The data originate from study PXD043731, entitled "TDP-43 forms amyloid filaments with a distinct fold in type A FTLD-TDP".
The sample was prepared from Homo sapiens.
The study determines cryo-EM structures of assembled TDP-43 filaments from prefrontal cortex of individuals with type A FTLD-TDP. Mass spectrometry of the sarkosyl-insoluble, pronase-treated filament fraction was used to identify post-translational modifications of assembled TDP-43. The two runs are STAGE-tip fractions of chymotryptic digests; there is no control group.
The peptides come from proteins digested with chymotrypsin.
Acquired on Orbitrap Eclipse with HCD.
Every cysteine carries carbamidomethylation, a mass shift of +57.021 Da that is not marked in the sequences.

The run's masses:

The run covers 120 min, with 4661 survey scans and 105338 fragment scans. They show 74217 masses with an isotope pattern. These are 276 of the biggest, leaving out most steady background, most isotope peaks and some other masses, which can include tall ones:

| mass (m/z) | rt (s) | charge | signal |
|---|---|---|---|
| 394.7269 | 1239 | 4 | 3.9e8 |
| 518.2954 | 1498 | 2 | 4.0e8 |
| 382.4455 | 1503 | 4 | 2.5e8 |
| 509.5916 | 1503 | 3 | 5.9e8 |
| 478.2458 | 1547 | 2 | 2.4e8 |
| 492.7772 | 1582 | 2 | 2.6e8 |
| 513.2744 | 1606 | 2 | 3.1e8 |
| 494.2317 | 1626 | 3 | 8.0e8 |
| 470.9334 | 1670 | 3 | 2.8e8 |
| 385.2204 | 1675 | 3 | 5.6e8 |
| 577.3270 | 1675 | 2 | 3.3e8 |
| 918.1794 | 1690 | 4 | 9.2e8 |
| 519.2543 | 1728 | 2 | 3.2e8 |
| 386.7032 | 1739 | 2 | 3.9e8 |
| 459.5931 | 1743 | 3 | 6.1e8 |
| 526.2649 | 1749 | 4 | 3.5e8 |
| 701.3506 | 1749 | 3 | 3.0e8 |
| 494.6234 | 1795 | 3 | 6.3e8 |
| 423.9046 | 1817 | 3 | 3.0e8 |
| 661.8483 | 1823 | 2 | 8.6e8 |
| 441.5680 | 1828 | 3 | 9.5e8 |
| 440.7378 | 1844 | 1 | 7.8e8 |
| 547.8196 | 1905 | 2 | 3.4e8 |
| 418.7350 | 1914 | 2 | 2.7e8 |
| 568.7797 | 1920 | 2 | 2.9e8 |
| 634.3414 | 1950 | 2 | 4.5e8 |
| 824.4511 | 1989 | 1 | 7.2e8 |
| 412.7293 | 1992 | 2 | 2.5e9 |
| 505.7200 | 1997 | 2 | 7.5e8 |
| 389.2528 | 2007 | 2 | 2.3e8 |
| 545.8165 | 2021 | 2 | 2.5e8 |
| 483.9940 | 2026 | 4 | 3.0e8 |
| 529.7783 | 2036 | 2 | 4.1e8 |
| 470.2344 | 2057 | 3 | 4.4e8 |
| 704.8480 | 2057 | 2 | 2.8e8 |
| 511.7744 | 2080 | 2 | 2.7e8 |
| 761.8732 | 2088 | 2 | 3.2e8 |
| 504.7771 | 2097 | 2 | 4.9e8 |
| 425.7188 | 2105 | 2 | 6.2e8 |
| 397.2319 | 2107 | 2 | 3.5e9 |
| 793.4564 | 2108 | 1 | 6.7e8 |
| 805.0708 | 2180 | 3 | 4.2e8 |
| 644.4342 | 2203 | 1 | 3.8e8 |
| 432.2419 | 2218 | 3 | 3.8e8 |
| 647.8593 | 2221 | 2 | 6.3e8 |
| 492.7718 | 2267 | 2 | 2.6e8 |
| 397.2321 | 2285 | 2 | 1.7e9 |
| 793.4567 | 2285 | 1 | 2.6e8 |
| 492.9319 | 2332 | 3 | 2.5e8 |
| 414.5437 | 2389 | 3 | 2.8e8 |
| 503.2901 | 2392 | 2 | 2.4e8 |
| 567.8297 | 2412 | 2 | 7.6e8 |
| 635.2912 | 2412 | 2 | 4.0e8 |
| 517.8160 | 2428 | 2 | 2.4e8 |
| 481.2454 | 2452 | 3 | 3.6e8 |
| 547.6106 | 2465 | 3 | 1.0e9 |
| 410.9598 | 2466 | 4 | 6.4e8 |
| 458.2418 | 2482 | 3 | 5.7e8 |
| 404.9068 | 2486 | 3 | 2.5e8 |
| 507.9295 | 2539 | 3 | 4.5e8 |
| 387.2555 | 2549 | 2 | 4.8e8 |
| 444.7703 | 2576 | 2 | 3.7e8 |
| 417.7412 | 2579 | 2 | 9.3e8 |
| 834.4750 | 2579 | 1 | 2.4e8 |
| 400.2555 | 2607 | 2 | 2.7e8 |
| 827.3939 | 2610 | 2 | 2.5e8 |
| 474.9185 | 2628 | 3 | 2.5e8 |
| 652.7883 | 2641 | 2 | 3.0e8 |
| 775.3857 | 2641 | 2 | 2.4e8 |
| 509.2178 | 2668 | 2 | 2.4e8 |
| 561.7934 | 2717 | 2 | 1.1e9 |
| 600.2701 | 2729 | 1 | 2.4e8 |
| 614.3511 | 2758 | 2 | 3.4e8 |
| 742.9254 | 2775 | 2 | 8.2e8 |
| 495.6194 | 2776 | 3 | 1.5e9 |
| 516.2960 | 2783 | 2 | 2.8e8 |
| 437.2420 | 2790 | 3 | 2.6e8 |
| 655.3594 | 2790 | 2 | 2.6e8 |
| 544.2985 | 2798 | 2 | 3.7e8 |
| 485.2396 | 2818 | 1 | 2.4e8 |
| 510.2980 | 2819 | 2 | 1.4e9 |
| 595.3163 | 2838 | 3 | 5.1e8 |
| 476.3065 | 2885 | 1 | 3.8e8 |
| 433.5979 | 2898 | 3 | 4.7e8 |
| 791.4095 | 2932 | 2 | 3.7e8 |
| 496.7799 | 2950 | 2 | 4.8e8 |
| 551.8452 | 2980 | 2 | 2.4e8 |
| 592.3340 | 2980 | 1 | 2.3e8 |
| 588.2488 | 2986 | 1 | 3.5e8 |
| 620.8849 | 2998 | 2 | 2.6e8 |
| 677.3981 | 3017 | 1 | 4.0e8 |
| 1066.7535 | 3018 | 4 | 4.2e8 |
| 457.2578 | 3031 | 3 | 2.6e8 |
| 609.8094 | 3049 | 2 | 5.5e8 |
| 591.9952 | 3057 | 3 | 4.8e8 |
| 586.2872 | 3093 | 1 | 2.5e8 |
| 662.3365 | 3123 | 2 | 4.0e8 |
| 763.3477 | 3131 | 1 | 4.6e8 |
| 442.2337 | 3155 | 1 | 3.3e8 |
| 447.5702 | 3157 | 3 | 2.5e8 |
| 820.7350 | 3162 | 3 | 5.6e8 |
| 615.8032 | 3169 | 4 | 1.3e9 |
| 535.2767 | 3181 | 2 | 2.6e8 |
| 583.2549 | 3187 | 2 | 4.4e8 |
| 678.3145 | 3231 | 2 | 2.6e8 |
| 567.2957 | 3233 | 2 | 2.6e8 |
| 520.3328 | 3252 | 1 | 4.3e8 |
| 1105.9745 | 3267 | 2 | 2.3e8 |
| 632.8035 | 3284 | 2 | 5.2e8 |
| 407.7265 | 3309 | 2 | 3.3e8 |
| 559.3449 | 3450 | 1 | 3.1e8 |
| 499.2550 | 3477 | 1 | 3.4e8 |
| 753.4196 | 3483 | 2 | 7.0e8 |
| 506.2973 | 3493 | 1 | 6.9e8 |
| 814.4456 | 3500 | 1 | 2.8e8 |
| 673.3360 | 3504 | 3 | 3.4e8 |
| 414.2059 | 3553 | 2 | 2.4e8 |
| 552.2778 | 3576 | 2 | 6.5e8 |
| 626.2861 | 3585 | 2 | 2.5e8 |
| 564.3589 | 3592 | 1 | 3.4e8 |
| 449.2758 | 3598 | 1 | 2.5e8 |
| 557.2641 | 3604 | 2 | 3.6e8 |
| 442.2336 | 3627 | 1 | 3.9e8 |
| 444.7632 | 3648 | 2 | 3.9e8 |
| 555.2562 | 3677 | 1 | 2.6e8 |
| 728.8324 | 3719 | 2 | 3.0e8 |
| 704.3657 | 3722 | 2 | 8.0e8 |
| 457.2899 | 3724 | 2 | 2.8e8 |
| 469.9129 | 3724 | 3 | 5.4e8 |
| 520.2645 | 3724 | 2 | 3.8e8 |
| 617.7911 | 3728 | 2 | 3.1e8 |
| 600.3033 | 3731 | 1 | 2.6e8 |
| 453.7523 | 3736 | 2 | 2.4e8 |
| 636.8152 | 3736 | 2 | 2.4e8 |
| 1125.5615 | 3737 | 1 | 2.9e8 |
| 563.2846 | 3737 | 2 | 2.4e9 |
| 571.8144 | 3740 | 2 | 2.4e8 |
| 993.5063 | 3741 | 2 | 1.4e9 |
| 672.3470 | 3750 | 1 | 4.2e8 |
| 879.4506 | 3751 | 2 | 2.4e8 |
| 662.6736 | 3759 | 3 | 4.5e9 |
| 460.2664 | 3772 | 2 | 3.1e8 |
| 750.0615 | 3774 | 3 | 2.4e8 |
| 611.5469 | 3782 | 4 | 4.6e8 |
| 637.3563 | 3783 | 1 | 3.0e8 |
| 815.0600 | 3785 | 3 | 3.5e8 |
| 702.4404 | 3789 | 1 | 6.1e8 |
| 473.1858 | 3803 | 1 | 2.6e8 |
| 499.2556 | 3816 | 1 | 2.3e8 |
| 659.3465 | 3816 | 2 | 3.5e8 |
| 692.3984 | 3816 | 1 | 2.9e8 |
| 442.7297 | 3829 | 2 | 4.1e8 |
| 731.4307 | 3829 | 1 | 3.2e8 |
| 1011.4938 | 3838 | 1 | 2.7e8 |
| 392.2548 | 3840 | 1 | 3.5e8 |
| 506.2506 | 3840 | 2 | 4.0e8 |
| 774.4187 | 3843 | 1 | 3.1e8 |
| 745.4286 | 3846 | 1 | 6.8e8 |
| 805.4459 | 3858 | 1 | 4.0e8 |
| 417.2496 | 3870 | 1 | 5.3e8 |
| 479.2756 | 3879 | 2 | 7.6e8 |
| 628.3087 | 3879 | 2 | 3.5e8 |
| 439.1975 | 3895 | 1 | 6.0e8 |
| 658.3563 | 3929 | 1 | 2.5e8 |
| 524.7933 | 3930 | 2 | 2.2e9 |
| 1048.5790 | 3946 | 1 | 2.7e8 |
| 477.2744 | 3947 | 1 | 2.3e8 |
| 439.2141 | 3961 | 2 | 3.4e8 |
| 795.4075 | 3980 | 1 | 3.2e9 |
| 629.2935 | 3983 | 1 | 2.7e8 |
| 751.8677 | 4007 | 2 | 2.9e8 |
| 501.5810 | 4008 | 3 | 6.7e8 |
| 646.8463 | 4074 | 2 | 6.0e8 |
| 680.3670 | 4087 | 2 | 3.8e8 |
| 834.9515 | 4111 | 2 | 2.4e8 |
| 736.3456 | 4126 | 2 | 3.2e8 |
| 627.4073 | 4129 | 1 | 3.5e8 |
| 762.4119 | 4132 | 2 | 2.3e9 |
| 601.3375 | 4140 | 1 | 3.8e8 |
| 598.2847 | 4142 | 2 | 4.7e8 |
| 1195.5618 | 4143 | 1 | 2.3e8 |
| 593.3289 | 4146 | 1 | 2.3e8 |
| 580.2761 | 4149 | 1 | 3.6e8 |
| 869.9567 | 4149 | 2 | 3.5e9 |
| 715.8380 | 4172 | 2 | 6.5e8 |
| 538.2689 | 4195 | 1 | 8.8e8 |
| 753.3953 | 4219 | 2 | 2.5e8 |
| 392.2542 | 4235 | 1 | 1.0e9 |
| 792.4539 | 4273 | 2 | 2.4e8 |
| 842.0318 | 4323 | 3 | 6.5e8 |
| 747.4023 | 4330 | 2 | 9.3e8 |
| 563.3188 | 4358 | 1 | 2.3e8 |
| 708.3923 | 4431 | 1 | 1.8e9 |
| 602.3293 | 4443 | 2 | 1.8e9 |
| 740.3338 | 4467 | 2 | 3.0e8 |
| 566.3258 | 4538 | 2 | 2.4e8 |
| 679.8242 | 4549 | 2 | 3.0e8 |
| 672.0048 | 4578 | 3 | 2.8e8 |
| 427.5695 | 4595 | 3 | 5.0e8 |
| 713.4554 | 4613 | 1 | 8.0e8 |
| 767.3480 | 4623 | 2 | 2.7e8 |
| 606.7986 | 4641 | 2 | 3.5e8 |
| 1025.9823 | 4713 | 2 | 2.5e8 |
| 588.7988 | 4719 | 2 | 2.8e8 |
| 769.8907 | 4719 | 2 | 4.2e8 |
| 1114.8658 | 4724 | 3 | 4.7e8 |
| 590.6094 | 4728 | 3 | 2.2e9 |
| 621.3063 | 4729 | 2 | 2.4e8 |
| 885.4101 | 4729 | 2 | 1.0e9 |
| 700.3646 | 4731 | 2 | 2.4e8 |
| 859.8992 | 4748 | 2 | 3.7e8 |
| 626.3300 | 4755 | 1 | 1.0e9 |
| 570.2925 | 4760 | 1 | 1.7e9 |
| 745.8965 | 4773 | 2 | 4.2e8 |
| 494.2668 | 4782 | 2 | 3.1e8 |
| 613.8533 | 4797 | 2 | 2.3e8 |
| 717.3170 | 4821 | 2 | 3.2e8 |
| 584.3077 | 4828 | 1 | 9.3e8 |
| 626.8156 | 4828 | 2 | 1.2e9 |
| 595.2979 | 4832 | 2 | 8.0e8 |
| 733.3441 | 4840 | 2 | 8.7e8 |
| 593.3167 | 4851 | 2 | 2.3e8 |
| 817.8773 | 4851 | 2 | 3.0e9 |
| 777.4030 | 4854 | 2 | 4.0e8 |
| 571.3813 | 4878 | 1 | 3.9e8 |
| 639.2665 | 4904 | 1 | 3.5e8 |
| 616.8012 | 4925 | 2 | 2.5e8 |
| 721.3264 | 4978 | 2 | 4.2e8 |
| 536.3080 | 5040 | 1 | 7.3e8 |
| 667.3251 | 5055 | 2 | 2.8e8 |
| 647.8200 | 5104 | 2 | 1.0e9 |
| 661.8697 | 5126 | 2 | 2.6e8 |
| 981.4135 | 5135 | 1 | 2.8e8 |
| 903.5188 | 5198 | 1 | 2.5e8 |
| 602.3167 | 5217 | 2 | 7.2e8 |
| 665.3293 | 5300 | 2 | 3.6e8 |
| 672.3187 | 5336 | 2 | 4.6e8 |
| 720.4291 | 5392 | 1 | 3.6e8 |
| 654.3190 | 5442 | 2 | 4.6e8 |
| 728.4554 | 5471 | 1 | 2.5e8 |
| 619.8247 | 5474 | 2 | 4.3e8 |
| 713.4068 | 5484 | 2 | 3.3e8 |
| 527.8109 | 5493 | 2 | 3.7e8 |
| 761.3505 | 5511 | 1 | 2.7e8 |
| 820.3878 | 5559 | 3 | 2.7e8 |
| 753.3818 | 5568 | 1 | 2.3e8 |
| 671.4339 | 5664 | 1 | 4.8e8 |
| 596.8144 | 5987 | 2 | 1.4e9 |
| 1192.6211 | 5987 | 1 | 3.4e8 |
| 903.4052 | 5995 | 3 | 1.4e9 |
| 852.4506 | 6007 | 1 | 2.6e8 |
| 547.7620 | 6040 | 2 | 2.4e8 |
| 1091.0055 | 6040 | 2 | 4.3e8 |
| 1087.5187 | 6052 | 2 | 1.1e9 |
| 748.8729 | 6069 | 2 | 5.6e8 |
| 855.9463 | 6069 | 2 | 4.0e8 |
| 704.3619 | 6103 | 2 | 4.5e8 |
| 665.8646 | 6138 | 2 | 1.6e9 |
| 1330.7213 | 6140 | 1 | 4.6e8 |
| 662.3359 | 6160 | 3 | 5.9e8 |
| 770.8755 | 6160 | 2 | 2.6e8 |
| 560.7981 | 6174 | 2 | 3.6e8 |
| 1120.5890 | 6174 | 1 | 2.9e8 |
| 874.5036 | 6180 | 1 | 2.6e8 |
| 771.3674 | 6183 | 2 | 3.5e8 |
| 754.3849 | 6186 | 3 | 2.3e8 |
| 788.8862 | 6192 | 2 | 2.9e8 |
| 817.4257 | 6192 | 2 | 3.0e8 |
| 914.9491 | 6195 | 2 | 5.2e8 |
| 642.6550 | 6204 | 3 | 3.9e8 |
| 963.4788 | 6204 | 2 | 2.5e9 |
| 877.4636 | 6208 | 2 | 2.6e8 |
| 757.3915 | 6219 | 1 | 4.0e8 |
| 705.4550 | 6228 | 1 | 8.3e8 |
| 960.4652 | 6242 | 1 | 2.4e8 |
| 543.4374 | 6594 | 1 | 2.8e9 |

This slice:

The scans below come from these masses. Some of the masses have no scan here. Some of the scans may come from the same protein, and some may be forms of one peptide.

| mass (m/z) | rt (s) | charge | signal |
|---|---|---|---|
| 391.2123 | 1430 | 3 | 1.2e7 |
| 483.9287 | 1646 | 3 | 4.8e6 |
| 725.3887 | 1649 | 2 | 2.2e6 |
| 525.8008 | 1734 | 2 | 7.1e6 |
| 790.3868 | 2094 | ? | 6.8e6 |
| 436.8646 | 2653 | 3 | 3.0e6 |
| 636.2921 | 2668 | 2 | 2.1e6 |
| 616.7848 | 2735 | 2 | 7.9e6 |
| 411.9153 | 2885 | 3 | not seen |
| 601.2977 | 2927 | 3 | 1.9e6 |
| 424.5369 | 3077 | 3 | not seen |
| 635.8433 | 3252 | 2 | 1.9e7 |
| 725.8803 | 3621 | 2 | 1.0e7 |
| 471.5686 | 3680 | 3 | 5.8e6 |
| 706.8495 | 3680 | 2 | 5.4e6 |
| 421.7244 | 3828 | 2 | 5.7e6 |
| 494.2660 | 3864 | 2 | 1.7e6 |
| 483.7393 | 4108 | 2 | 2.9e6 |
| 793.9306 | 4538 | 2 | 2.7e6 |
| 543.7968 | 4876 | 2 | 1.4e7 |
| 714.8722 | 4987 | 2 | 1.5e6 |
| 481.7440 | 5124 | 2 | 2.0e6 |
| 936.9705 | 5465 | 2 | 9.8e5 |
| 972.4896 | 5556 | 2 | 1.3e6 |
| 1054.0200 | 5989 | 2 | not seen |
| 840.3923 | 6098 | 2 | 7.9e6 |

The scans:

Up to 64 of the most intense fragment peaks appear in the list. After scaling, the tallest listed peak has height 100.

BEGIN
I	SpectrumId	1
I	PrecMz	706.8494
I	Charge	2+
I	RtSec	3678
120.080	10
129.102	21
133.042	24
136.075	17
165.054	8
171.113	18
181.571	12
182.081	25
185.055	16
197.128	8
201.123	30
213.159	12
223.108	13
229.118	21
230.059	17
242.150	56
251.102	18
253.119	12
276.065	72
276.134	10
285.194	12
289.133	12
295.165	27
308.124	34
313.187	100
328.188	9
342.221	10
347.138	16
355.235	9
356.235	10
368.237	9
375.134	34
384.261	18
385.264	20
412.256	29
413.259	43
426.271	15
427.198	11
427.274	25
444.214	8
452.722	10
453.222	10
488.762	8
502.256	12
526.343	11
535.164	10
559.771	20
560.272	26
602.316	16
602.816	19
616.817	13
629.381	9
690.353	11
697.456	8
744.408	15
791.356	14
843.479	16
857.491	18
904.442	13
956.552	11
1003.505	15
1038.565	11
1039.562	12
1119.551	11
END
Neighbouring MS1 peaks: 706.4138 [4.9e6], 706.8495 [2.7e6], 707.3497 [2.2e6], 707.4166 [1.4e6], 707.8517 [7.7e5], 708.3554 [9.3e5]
Proposed peptide: CDVCKKLVDLY (confidence 99%)
From: Superkiller complex protein 3 (SKIC3, Q6PGP7)
Fragment annotation: 182.081 = y1; 295.165 = y2; 1038.565 = y8; 276.065 = b2; 375.134 = b3; 535.164 = b4; 791.356 = b6; 904.442 = b7; 452.722 = b7^2; 1003.505 = b8; 502.256 = b8^2; 559.771 = b9^2; 444.214 = b7-17^2; 133.042 = a1; 347.138 = a3; 328.188 = internal-LVD; 136.075 = imm. Y; 453.222 = b7^2 iso1; 560.272 = b9^2 iso1; 1039.562 = y8 iso1

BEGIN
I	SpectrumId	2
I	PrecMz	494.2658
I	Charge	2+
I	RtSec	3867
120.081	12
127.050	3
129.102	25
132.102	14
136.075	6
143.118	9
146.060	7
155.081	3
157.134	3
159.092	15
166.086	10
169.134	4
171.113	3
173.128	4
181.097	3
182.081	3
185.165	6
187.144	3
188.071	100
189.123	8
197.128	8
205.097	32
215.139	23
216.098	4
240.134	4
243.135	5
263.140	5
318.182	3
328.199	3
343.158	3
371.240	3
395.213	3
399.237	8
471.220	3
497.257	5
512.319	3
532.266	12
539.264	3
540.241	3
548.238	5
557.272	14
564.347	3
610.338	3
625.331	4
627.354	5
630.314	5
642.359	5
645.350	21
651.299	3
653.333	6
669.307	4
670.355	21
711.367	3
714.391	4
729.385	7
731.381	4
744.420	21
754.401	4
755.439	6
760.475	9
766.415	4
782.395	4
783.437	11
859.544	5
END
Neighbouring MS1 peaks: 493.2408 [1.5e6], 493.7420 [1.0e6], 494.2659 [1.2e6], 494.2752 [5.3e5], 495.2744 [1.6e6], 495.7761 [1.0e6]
Proposed peptide: KAQNDLIW (confidence 99%)
From: Poly [ADP-ribose] polymerase 1 (PARP1, P09874)
Fragment annotation: 205.097 = y1; 318.182 = y2; 328.199 = b3; 557.272 = b5; 670.355 = b6; 783.437 = b7; 539.264 = b5-18; 540.241 = b5-17; 653.333 = b6-17; 766.415 = b7-17; 642.359 = a6; 755.439 = a7; 471.220 = internal-QNDL; 159.092 = imm. W

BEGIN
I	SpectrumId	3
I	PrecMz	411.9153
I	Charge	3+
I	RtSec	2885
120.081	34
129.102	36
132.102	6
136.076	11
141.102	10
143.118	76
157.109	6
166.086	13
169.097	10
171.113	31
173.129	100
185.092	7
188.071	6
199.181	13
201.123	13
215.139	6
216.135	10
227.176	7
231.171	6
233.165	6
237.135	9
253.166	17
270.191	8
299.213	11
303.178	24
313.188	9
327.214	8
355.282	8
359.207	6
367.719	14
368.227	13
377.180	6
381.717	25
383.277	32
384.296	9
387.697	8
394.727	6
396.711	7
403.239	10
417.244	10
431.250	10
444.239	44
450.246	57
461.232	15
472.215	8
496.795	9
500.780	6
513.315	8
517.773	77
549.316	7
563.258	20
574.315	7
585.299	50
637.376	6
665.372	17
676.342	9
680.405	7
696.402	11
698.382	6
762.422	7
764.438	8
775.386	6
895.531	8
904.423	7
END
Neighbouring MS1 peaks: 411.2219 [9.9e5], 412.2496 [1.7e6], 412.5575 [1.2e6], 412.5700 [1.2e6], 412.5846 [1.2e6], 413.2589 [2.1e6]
Proposed peptide: AVAPSKVNVHVL (confidence 90%)
From: Superkiller complex protein 3 (SKIC3, Q6PGP7)
Fragment annotation: 132.102 = y1; 231.171 = y2; 368.227 = y3; 680.405 = y6; 895.531 = y8; 496.795 = y9^2; 171.113 = b2; 143.118 = a2

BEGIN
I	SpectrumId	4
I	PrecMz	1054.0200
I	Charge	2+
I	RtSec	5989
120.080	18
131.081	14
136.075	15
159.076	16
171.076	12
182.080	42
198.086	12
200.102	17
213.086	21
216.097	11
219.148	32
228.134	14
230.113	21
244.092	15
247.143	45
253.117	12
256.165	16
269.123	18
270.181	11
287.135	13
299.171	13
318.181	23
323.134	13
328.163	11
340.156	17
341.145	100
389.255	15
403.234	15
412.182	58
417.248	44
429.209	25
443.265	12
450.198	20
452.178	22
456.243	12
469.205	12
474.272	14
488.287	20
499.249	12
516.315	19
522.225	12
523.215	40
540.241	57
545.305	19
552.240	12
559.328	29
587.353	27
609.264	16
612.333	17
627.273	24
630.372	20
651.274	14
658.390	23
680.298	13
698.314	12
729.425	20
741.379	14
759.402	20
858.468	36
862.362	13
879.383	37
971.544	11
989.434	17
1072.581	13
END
Proposed peptide: VFIGVAAAELEQPDQAQSAY (confidence 99%)
From: Superkiller complex protein 3 (SKIC3, Q6PGP7)
Fragment annotation: 182.080 = y1; 253.117 = y2; 879.383 = y8; 247.143 = b2; 417.248 = b4; 516.315 = b5; 587.353 = b6; 658.390 = b7; 729.425 = b8; 858.468 = b9; 971.544 = b10; 450.198 = y4-18; 862.362 = y8-17; 989.434 = y9-18; 219.148 = a2; 389.255 = a4; 228.134 = internal-GVA; 269.123 = internal-AQS-18; 270.181 = internal-IGV; 287.135 = internal-AQS; 299.171 = internal-GVAA; 318.181 = internal-FIG; 328.163 = internal-QAQ; 341.145 = internal-QPD; 412.182 = internal-PDQA; 469.205 = internal-QPDQ; 540.241 = internal-PDQAQ; 627.273 = internal-PDQAQS; 120.080 = imm. F; 136.075 = imm. Y

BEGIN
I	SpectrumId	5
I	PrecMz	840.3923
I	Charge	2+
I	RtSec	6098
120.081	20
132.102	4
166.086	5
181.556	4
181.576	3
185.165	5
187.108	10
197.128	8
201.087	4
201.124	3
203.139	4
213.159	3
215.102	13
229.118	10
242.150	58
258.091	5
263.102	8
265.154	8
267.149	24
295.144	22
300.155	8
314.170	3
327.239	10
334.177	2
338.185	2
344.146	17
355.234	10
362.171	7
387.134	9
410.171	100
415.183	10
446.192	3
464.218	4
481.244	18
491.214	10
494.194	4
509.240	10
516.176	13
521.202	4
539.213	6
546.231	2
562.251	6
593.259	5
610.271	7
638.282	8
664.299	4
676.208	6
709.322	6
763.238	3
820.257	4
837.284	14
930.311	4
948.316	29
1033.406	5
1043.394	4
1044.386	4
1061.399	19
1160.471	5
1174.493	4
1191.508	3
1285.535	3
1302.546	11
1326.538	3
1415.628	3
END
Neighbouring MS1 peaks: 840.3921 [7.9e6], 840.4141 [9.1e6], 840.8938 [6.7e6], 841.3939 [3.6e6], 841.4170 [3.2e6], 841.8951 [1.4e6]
Proposed peptide: GALLPCEECSGQLVF (confidence 90%)
From: Poly [ADP-ribose] polymerase 1 (PARP1, P09874)
Fragment annotation: 166.086 = y1; 265.154 = y2; 242.150 = b3; 355.234 = b4; 1174.493 = b11; 1302.546 = b12; 1415.628 = b13; 327.239 = a4; 120.081 = imm. F

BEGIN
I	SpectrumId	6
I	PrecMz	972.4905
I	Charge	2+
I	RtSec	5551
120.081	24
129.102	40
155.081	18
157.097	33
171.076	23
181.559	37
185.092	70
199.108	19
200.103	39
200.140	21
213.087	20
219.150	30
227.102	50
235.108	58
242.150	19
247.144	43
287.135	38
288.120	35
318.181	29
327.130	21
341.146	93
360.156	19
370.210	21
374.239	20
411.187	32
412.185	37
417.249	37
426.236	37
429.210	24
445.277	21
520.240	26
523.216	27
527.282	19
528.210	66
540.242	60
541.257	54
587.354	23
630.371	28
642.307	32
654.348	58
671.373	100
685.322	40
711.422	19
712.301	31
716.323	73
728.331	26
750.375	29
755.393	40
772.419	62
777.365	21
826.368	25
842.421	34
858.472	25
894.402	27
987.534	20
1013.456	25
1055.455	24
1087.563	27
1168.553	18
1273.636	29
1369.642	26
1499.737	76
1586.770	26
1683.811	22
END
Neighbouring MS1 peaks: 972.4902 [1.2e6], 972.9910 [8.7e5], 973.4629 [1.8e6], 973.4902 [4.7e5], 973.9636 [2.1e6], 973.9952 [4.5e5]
Compared with scan 4, the neutral mass is about 163.06 Da lighter. Recurring here: scan 4's b2, b4, b6 and b9. Shifted by that mass: scan 4's y8 to 716.323 (y7 here).
Proposed peptide: VFIGVAAAELEQPDQAQSA (confidence 90%)
From: Superkiller complex protein 3 (SKIC3, Q6PGP7)
Fragment annotation: 716.323 = y7; 247.144 = b2; 417.249 = b4; 587.354 = b6; 858.472 = b9; 287.135 = y3-18; 288.120 = y3-17; 826.368 = y8-18; 711.422 = b8-18; 219.150 = a2; 120.081 = imm. F

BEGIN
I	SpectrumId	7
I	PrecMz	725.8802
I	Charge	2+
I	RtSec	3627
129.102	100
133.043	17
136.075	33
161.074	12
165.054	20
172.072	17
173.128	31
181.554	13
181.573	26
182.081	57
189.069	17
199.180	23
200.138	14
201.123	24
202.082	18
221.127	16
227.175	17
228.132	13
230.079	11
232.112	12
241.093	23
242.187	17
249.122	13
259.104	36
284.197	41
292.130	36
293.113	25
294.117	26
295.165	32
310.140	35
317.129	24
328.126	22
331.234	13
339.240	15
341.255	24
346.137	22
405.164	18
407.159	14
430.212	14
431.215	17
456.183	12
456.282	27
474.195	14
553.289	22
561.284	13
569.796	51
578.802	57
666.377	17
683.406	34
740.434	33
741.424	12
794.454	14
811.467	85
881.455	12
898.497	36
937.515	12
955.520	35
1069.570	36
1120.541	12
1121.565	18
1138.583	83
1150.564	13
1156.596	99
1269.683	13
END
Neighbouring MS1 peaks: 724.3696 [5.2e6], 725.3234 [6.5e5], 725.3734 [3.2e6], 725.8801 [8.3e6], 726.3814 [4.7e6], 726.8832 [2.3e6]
Proposed peptide: KIVDNLGASGNSLY (confidence 99%)
From: Superkiller complex protein 3 (SKIC3, Q6PGP7)
Fragment annotation: 182.081 = y1; 295.165 = y2; 242.187 = b2; 341.255 = b3; 456.282 = b4; 683.406 = b6; 740.434 = b7; 811.467 = b8; 898.497 = b9; 955.520 = b10; 1069.570 = b11; 1156.596 = b12; 578.802 = b12^2; 1269.683 = b13; 666.377 = b6-17; 937.515 = b10-18; 1138.583 = b12-18; 569.796 = b12-18^2; 172.072 = internal-GN; 173.128 = internal-SL-28; 200.138 = internal-NL-28; 201.123 = internal-SL; 202.082 = internal-NS; 228.132 = internal-NL; 230.079 = internal-DN; 241.093 = internal-SGN-18; 259.104 = internal-SGN; 346.137 = internal-SGNS; 136.075 = imm. Y

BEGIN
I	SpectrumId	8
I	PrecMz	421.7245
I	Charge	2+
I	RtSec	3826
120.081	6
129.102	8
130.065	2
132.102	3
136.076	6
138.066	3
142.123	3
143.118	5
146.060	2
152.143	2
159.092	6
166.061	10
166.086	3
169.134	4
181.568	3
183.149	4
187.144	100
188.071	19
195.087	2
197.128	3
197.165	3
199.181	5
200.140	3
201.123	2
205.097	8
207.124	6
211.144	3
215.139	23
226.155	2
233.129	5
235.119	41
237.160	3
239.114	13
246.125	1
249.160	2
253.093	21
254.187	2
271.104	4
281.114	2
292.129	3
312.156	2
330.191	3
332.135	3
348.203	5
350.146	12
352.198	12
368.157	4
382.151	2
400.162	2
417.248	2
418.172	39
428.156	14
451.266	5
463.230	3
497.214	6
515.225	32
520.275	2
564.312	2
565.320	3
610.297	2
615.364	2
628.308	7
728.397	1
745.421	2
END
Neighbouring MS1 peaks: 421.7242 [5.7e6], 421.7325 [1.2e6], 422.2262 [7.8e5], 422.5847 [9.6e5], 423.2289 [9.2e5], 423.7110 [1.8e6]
Proposed peptide: TLIPHDF (confidence 99%)
From: Poly [ADP-ribose] polymerase 1 (PARP1, P09874)
Fragment annotation: 166.086 = y1; 281.114 = y2; 418.172 = y3; 515.225 = y4; 628.308 = y5; 215.139 = b2; 400.162 = y3-18; 497.214 = y4-18; 610.297 = y5-18; 197.128 = b2-18; 187.144 = a2; 183.149 = internal-IP-28; 207.124 = internal-PH-28; 211.144 = internal-IP; 235.119 = internal-PH; 253.093 = internal-HD; 348.203 = internal-IPH; 350.146 = internal-PHD; 463.230 = internal-IPHD; 120.081 = imm. F

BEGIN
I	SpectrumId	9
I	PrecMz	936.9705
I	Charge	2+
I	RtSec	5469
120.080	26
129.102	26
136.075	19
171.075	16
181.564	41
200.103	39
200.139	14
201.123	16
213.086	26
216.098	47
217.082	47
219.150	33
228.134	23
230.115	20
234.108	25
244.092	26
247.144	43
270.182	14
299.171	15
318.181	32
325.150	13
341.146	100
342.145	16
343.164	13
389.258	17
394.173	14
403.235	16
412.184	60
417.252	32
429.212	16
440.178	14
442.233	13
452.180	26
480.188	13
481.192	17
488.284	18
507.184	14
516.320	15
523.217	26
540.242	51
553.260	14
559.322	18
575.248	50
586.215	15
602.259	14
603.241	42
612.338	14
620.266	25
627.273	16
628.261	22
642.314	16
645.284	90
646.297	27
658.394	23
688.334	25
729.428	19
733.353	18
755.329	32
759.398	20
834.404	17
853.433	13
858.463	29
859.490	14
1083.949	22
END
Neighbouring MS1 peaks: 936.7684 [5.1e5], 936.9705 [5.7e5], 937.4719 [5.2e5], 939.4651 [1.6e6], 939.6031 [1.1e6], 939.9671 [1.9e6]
Against scan 6, the neutral mass is about 71.04 Da lighter. The peaks in common include that scan's b2, b4 and b9. Shifted by that mass: that scan's b6 to 516.320 (b5 here), y7 to 645.284 (y6 here).
Proposed peptide: VFIGVAAAELEQPDQAQS (confidence 90%)
From: Superkiller complex protein 3 (SKIC3, Q6PGP7)
Fragment annotation: 234.108 = y2; 645.284 = y6; 247.144 = b2; 417.252 = b4; 516.320 = b5; 658.394 = b7; 729.428 = b8; 858.463 = b9; 216.098 = y2-18; 217.082 = y2-17; 627.273 = y6-18; 628.261 = y6-17; 755.329 = y7-18; 219.150 = a2; 389.258 = a4; 228.134 = internal-GVA; 270.182 = internal-IGV; 299.171 = internal-GVAA; 318.181 = internal-FIG; 341.146 = internal-QPD; 343.164 = internal-AAAE; 412.184 = internal-PDQA; 540.242 = internal-PDQAQ; 120.080 = imm. F

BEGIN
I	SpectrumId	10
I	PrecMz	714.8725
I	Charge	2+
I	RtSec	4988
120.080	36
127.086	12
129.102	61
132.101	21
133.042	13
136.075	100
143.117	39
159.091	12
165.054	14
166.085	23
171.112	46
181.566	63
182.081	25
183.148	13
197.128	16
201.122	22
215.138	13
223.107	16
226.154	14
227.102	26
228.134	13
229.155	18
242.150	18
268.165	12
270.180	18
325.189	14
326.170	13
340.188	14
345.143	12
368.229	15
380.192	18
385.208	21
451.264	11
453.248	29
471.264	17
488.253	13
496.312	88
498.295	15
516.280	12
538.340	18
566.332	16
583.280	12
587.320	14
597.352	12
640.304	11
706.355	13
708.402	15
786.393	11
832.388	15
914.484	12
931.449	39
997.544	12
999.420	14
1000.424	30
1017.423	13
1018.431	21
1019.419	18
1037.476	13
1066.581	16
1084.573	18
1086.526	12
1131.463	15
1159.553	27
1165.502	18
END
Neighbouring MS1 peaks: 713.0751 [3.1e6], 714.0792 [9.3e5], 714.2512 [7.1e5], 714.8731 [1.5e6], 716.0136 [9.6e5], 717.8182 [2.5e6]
Proposed peptide: GLVDIVKGTNSYY (confidence 99%)
From: Poly [ADP-ribose] polymerase 1 (PARP1, P09874)
Fragment annotation: 182.081 = y1; 345.143 = y2; 832.388 = y7; 931.449 = y8; 1159.553 = y10; 171.112 = b2; 270.180 = b3; 385.208 = b4; 498.295 = b5; 597.352 = b6; 1066.581 = b11-18; 143.117 = a2; 706.355 = p-17^2; 136.075 = imm. Y

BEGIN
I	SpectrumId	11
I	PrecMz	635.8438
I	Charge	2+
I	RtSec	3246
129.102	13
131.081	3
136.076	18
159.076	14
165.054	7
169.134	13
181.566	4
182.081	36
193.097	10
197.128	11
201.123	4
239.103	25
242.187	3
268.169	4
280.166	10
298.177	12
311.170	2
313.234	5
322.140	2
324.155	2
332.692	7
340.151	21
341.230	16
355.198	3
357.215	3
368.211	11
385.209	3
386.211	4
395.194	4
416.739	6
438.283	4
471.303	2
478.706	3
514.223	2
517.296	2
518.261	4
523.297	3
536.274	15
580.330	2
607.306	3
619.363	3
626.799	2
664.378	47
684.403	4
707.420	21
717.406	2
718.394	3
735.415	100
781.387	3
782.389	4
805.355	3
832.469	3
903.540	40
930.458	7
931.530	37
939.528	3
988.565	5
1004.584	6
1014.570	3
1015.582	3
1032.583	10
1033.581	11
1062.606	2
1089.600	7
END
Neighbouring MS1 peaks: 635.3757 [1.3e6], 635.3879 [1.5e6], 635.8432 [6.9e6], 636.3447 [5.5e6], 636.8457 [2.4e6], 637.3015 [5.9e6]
Proposed peptide: RIAPPEAPVTGY (confidence 99%)
From: Poly [ADP-ribose] polymerase 1 (PARP1, P09874)
Fragment annotation: 182.081 = y1; 239.103 = y2; 340.151 = y3; 536.274 = y5; 607.306 = y6; 930.458 = y9; 341.230 = b3; 438.283 = b4; 664.378 = b6; 332.692 = b6^2; 735.415 = b7; 368.211 = b7^2; 832.469 = b8; 416.739 = b8^2; 931.530 = b9; 1032.583 = b10; 1089.600 = b11; 322.140 = y3-18; 518.261 = y5-18; 717.406 = b7-18; 718.394 = b7-17; 1014.570 = b10-18; 313.234 = a3; 707.420 = a7; 903.540 = a9; 1004.584 = a10; 131.081 = internal-TG-28; 159.076 = internal-TG; 169.134 = internal-PV-28; 197.128 = internal-PV; 201.123 = internal-VT; 280.166 = internal-PVT-18; 298.177 = internal-PVT; 324.155 = internal-PPE; 355.198 = internal-PVTG; 395.194 = internal-APPE; 136.076 = imm. Y; 1015.582 = b10-18 iso1; 1033.581 = b10 iso1

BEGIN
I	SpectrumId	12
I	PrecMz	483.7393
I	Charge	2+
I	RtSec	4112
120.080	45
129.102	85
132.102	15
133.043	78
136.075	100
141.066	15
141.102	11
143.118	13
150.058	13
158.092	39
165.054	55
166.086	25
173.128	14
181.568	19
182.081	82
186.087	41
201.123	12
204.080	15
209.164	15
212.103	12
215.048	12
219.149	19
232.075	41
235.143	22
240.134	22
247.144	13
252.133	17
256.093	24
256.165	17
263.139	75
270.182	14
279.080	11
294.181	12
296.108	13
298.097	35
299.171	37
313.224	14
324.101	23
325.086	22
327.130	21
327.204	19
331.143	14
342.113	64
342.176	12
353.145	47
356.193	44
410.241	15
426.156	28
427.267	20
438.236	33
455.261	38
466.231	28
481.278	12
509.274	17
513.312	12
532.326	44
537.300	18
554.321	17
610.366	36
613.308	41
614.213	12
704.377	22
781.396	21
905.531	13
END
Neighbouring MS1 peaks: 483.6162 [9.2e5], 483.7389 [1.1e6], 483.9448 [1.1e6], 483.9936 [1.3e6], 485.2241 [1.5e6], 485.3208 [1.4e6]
Proposed peptide: NALGVVACY (confidence 99%)
From: Superkiller complex protein 3 (SKIC3, Q6PGP7)
Fragment annotation: 182.081 = y1; 342.113 = y2; 781.396 = y7; 186.087 = b2; 299.171 = b3; 356.193 = b4; 455.261 = b5; 324.101 = y2-18; 438.236 = b5-17; 537.300 = b6-17; 158.092 = a2; 427.267 = a5; 256.165 = internal-GVV; 270.182 = internal-LGV; 327.204 = internal-GVVA; 331.143 = internal-VAC; 133.043 = imm. C(cam); 136.075 = imm. Y

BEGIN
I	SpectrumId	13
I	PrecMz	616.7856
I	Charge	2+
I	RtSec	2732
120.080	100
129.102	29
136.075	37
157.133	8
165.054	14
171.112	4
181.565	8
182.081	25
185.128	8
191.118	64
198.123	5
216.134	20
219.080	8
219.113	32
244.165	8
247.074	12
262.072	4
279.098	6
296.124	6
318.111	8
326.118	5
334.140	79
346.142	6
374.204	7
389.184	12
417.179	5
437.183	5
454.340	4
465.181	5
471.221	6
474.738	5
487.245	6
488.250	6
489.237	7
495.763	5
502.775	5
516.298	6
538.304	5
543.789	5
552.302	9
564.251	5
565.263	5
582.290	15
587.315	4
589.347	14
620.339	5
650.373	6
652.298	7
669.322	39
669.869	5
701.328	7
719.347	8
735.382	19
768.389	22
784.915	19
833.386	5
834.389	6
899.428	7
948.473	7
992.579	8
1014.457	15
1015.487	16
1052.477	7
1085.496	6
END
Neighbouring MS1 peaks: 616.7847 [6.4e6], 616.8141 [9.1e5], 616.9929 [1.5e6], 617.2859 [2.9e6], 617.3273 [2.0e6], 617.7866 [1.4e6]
Proposed peptide: FADMVSKSANY (confidence 99%)
From: Poly [ADP-ribose] polymerase 1 (PARP1, P09874)
Fragment annotation: 182.081 = y1; 296.124 = y2; 582.290 = y5; 669.322 = y6; 768.389 = y7; 899.428 = y8; 1014.457 = y9; 1085.496 = y10; 219.113 = b2; 334.140 = b3; 465.181 = b4; 564.251 = b5; 279.098 = y2-17; 565.263 = y5-17; 652.298 = y6-17; 191.118 = a2; 437.183 = a4; 198.123 = internal-SK-18; 216.134 = internal-SK; 219.080 = internal-DM-28; 247.074 = internal-DM; 318.111 = internal-ADM; 346.142 = internal-DMV; 374.204 = internal-SKSA; 417.179 = internal-ADMV; 120.080 = imm. F; 136.075 = imm. Y

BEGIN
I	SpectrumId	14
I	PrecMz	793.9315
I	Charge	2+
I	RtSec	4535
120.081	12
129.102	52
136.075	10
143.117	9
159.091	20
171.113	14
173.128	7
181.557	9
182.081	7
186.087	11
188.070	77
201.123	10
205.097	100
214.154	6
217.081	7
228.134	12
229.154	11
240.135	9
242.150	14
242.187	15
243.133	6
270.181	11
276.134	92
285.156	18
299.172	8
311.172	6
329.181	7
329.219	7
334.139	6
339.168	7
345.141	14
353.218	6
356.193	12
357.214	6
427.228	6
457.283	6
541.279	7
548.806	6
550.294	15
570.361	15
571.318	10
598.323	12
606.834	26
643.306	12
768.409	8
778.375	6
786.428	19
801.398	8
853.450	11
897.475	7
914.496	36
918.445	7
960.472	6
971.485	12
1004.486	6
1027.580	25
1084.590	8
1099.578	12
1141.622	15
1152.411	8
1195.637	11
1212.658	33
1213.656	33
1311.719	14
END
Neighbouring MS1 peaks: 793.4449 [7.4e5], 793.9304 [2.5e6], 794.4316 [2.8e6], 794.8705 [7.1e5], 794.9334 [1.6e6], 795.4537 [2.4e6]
Proposed peptide: IKSIQSEQINAVAW (confidence 99%)
From: Superkiller complex protein 3 (SKIC3, Q6PGP7)
Fragment annotation: 205.097 = y1; 276.134 = y2; 242.187 = b2; 329.219 = b3; 570.361 = b5; 914.496 = b8; 1027.580 = b9; 1141.622 = b10; 571.318 = b10^2; 1212.658 = b11; 606.834 = b11^2; 1311.719 = b12; 897.475 = b8-17; 1195.637 = b11-17; 598.323 = b11-17^2; 143.117 = internal-AV-28; 171.113 = internal-AV; 173.128 = internal-SI-28; 186.087 = internal-NA; 201.123 = internal-SI; 214.154 = internal-IQ-28; 217.081 = internal-SE; 228.134 = internal-IN; 242.150 = internal-IQ; 285.156 = internal-NAV; 299.172 = internal-INA; 311.172 = internal-SIQ-18; 329.181 = internal-SIQ; 345.141 = internal-QSE; 356.193 = internal-QIN; 427.228 = internal-QINA; 159.091 = imm. W; 1213.656 = b11 iso1

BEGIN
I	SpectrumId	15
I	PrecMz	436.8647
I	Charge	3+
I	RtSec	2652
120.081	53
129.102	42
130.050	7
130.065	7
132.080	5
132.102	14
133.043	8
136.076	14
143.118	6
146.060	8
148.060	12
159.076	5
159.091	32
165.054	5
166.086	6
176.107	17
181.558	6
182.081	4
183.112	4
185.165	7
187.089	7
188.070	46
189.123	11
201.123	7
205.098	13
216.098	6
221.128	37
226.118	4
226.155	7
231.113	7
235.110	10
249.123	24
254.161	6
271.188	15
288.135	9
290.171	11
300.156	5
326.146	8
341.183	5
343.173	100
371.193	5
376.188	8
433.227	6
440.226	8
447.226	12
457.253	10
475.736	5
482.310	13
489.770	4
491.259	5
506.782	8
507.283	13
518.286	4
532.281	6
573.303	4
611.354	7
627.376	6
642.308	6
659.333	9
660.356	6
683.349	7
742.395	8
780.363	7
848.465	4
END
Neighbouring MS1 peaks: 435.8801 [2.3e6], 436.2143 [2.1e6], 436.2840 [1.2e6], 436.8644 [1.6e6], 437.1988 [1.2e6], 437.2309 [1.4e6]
Proposed peptide: RADPKDFNCW (confidence 90%)
From: Superkiller complex protein 3 (SKIC3, Q6PGP7)
Fragment annotation: 205.098 = y1; 343.173 = b3; 440.226 = b4; 683.349 = b6; 326.146 = b3-17; 341.183 = internal-DPK; 120.081 = imm. F; 133.043 = imm. C(cam); 159.091 = imm. W

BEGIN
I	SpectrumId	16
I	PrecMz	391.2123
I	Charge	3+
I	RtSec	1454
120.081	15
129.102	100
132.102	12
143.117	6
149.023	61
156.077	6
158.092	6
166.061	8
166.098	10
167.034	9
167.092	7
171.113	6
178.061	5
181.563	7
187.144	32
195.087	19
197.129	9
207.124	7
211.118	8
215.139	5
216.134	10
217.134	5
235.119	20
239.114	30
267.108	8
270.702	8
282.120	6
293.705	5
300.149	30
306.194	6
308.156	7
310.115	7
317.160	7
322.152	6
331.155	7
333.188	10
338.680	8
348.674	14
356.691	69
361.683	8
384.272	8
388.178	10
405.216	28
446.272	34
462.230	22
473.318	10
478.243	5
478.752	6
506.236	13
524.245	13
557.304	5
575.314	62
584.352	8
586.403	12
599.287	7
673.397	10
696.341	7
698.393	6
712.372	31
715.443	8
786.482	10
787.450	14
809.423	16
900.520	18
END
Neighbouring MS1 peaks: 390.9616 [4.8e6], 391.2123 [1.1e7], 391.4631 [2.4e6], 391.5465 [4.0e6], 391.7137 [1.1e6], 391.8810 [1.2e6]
Proposed peptide: SKFPHESARL (confidence 99%)
From: Superkiller complex protein 3 (SKIC3, Q6PGP7)
Fragment annotation: 132.102 = y1; 446.272 = y4; 575.314 = y5; 712.372 = y6; 356.691 = y6^2; 809.423 = y7; 405.216 = y7^2; 478.752 = y8^2; 216.134 = b2; 557.304 = y5-18; 120.081 = imm. F

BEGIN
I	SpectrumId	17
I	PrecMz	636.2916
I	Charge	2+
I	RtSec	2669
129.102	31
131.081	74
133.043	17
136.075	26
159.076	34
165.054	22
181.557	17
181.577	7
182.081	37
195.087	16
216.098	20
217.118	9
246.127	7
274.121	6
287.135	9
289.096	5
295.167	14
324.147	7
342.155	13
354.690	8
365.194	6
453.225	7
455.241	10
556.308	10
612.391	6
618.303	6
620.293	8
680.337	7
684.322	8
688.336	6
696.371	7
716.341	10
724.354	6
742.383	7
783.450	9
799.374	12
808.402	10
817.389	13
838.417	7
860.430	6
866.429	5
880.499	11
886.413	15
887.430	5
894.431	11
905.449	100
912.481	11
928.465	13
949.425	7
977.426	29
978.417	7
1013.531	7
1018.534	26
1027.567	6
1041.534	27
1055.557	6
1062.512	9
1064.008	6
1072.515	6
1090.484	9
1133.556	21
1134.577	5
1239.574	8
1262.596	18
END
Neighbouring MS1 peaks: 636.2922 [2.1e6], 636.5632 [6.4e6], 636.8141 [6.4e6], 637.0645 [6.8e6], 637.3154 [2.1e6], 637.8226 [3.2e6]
Proposed peptide: KLAGDACTCLY (confidence 95%)
From: Superkiller complex protein 3 (SKIC3, Q6PGP7)
Fragment annotation: 182.081 = y1; 295.167 = y2; 556.308 = b6; 716.341 = b7; 817.389 = b8; 977.426 = b9; 1090.484 = b10; 799.374 = b8-18; 949.425 = a9; 1062.512 = a10; 133.043 = imm. C(cam); 136.075 = imm. Y
Looks chimeric with: SAGAICQHGGLTKEDLPQRPSSAY (4+), giving 159.076 = b2; 216.098 = b3; 287.135 = b4; 680.337 = y6; 905.449 = y8; 1018.534 = y9; 1133.556 = y10; 1262.596 = y11

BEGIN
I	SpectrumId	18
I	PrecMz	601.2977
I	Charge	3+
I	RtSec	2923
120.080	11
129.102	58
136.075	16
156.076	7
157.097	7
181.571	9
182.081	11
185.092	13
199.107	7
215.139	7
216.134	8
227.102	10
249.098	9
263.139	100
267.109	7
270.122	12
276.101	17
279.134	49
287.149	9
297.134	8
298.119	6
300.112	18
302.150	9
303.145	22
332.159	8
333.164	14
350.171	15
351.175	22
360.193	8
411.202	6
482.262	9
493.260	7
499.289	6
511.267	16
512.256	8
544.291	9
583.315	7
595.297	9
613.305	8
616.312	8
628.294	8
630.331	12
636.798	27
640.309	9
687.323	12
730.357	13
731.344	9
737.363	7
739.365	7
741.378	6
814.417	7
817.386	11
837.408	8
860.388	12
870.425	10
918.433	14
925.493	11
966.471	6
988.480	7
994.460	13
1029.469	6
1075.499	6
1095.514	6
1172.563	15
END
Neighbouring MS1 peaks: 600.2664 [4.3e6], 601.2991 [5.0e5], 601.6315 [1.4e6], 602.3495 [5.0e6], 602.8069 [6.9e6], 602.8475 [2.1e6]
Proposed peptide: KLEQMPSKEDAIEHF (confidence 99%)
From: Poly [ADP-ribose] polymerase 1 (PARP1, P09874)
Fragment annotation: 303.145 = y2; 616.312 = y5; 731.344 = y6; 860.388 = y7; 988.480 = y8; 1172.563 = y10; 499.289 = b4; 630.331 = b5; 814.417 = b7; 482.262 = b4-17; 613.305 = b5-17; 925.493 = b8-17; 741.378 = b13-18^2; 595.297 = p-18^3; 120.080 = imm. F

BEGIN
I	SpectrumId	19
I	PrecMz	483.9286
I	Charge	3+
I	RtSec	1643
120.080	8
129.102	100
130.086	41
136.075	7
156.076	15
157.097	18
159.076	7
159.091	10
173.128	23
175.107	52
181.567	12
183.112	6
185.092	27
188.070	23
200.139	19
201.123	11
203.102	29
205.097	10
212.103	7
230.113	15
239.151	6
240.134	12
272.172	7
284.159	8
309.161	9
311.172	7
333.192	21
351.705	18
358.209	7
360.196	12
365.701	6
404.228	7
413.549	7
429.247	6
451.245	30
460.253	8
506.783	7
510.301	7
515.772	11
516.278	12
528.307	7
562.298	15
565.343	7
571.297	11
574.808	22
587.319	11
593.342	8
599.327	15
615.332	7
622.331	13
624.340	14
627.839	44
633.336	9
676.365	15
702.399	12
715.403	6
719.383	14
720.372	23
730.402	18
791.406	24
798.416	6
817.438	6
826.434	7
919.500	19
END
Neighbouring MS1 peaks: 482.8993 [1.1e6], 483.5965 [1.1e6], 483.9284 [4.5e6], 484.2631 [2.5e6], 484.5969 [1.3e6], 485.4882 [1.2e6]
Proposed peptide: TTVTQKASAGTAKW (confidence 99%)
From: Superkiller complex protein 3 (SKIC3, Q6PGP7)
Fragment annotation: 205.097 = y1; 333.192 = y2; 404.228 = y3; 562.298 = y5; 633.336 = y6; 720.372 = y7; 791.406 = y8; 919.500 = y9; 460.253 = y9^2; 574.808 = y11^2; 624.340 = y12^2; 203.102 = b2; 730.402 = b7; 817.438 = b8; 451.245 = y9-18^2; 515.772 = y10-17^2; 185.092 = b2-18; 284.159 = b3-18; 175.107 = a2; 212.103 = internal-ASA-18; 230.113 = internal-ASA; 358.209 = internal-TQK; 429.247 = internal-TQKA; 159.091 = imm. W; 516.278 = y10-17^2 iso1

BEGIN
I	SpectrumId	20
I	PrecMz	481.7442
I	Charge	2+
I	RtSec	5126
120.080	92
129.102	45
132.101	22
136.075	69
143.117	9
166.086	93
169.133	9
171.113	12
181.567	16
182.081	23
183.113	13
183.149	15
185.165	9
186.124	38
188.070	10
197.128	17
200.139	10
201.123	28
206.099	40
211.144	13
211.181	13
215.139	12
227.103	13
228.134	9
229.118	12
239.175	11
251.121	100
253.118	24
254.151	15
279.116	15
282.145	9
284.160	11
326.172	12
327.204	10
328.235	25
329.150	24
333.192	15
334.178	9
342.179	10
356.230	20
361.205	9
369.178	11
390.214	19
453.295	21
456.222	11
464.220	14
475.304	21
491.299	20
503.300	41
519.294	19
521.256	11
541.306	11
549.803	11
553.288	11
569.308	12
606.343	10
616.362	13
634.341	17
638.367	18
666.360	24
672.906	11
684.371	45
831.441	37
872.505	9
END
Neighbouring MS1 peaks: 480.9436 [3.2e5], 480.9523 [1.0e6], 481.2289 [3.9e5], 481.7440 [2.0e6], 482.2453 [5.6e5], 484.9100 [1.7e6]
Proposed peptide: MFGKGIYF (confidence 99%)
From: Poly [ADP-ribose] polymerase 1 (PARP1, P09874) (or a close relative)
Fragment annotation: 166.086 = y1; 329.150 = y2; 684.371 = y6; 831.441 = y7; 279.116 = b2; 521.256 = b5; 634.341 = b6; 334.178 = y6-17^2; 251.121 = a2; 606.343 = a6; 333.192 = internal-FGK; 356.230 = internal-GKGI; 390.214 = internal-FGKG; 120.080 = imm. F; 136.075 = imm. Y

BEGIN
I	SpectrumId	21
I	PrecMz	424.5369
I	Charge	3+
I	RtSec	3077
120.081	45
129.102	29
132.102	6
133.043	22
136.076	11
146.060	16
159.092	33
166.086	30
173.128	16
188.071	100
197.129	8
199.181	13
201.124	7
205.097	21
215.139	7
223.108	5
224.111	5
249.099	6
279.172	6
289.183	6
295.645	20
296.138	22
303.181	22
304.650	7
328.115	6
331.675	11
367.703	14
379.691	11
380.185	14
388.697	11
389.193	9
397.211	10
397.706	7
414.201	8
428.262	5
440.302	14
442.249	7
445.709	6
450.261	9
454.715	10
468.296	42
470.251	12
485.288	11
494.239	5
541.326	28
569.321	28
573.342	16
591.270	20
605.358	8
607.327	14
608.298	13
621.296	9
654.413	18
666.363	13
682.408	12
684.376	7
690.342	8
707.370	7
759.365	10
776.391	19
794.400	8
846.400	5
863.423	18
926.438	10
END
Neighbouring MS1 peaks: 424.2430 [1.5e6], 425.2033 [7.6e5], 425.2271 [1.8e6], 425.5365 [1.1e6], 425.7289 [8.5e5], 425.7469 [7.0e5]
Proposed peptide: QHRADVSCLW (confidence 90%)
From: Superkiller complex protein 3 (SKIC3, Q6PGP7)
Fragment annotation: 205.097 = y1; 608.298 = b5; 304.650 = b5^2; 707.370 = b6; 794.400 = b7; 397.706 = b7^2; 249.099 = b2-17; 591.270 = b5-17; 295.645 = b5-18^2; 296.138 = b5-17^2; 690.342 = b6-17; 776.391 = b7-18; 388.697 = b7-18^2; 389.193 = b7-17^2; 442.249 = internal-RADV; 159.092 = imm. W

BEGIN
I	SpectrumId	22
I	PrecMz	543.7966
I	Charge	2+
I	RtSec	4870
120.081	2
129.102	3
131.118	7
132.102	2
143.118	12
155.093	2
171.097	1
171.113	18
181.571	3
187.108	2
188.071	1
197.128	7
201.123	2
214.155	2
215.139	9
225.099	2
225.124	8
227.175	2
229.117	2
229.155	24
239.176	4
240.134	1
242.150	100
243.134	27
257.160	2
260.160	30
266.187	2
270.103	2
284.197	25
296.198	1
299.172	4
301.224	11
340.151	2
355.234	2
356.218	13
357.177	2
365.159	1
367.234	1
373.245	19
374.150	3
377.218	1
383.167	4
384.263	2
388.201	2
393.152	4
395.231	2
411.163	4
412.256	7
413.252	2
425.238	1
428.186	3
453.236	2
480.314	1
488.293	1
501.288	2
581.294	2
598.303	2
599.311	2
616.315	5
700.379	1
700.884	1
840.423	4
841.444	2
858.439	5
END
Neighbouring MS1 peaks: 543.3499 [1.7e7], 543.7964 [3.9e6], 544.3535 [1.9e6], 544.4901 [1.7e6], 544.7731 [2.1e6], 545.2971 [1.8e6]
Proposed peptide: EIDLQKMPL (confidence 98%)
From: Poly [ADP-ribose] polymerase 1 (PARP1, P09874)
Fragment annotation: 132.102 = y1; 229.155 = y2; 488.293 = y4; 243.134 = b2; 858.439 = b7; 225.124 = b2-18; 340.151 = b3-18; 453.236 = b4-18; 581.294 = b5-18; 840.423 = b7-18; 215.139 = a2; 357.177 = internal-DLQ; 388.201 = internal-QKM; 501.288 = internal-LQKM

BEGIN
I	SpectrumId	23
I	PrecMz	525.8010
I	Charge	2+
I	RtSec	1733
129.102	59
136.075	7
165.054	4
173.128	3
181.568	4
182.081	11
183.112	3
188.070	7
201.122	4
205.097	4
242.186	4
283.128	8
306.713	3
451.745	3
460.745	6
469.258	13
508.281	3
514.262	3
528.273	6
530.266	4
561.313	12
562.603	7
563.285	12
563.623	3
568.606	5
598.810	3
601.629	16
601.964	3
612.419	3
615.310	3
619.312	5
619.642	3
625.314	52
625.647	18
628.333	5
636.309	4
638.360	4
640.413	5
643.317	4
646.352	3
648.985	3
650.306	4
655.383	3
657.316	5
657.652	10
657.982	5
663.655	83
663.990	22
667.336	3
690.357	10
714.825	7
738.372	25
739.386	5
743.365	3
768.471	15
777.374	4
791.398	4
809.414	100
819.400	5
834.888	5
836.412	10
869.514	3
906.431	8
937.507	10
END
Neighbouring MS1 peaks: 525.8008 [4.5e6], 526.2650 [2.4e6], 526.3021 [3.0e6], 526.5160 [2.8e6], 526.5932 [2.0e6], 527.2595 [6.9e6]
Proposed peptide: LKAARLDTY (confidence 98%)
From: Superkiller complex protein 3 (SKIC3, Q6PGP7)
Fragment annotation: 182.081 = y1; 283.128 = y2; 667.336 = y5; 738.372 = y6; 809.414 = y7; 937.507 = y8; 469.258 = y8^2; 242.186 = b2; 768.471 = b7; 869.514 = b8; 650.306 = y5-17; 791.398 = y7-18; 460.745 = y8-17^2; 136.075 = imm. Y
Looks chimeric with: IDGQGRPRTSQSEETRVW (4+), giving 205.097 = y1; 561.313 = y4; 690.357 = y5; 819.400 = y6; 906.431 = y7

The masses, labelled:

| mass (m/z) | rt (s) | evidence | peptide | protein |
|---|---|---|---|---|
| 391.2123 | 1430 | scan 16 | SKFPHESARL | SKIC3 |
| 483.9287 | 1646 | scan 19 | TTVTQKASAGTAKW | SKIC3 |
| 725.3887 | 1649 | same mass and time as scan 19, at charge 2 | TTVTQKASAGTAKW | SKIC3 |
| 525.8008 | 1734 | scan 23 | LKAARLDTY | SKIC3 |
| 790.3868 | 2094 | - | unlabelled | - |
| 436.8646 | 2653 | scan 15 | RADPKDFNCW | SKIC3 |
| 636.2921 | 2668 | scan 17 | KLAGDACTCLY | SKIC3 |
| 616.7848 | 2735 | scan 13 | FADMVSKSANY | PARP1 |
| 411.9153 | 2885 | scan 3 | AVAPSKVNVHVL | SKIC3 |
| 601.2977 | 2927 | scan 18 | KLEQMPSKEDAIEHF | PARP1 |
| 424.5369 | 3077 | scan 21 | QHRADVSCLW | SKIC3 |
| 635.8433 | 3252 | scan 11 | RIAPPEAPVTGY | PARP1 |
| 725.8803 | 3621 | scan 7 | KIVDNLGASGNSLY | SKIC3 |
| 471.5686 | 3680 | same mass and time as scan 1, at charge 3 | CDVCKKLVDLY | SKIC3 |
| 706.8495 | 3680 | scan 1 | CDVCKKLVDLY | SKIC3 |
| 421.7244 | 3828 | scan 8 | TLIPHDF | PARP1 |
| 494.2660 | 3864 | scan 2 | KAQNDLIW | PARP1 |
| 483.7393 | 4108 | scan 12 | NALGVVACY | SKIC3 |
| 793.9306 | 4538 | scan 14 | IKSIQSEQINAVAW | SKIC3 |
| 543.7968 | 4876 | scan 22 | EIDLQKMPL | PARP1 |
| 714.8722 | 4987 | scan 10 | GLVDIVKGTNSYY | PARP1 |
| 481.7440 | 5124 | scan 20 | MFGKGIYF | PARP1 (or a close relative) |
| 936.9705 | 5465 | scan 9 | VFIGVAAAELEQPDQAQS | SKIC3 |
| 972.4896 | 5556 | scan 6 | VFIGVAAAELEQPDQAQSA | SKIC3 |
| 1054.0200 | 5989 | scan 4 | VFIGVAAAELEQPDQAQSAY | SKIC3 |
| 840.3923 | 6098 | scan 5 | GALLPCEECSGQLVF | PARP1 |

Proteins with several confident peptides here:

- Scans 1, 3, 4, 6, 7, 9, 12, 14, 15, 16, 17, 19, 21 and 23: 14 peptides of Superkiller complex protein 3 (SKIC3, Q6PGP7). These scans cover residues 44-63, 116-126, 213-222, 334-347, 483-491, 552-565, 592-601, 708-740, 829-837 and 851-864 of its 1564 residues.
- Scans 2, 5, 8, 10, 11, 13, 18, 20 and 22: 9 peptides of Poly [ADP-ribose] polymerase 1 (PARP1, P09874). These scans cover residues 239-246, 290-304, 558-570, 600-614, 690-698, 738-744 and 878-907 of its 1014 residues. 1 of the peptides could also come from a close relative.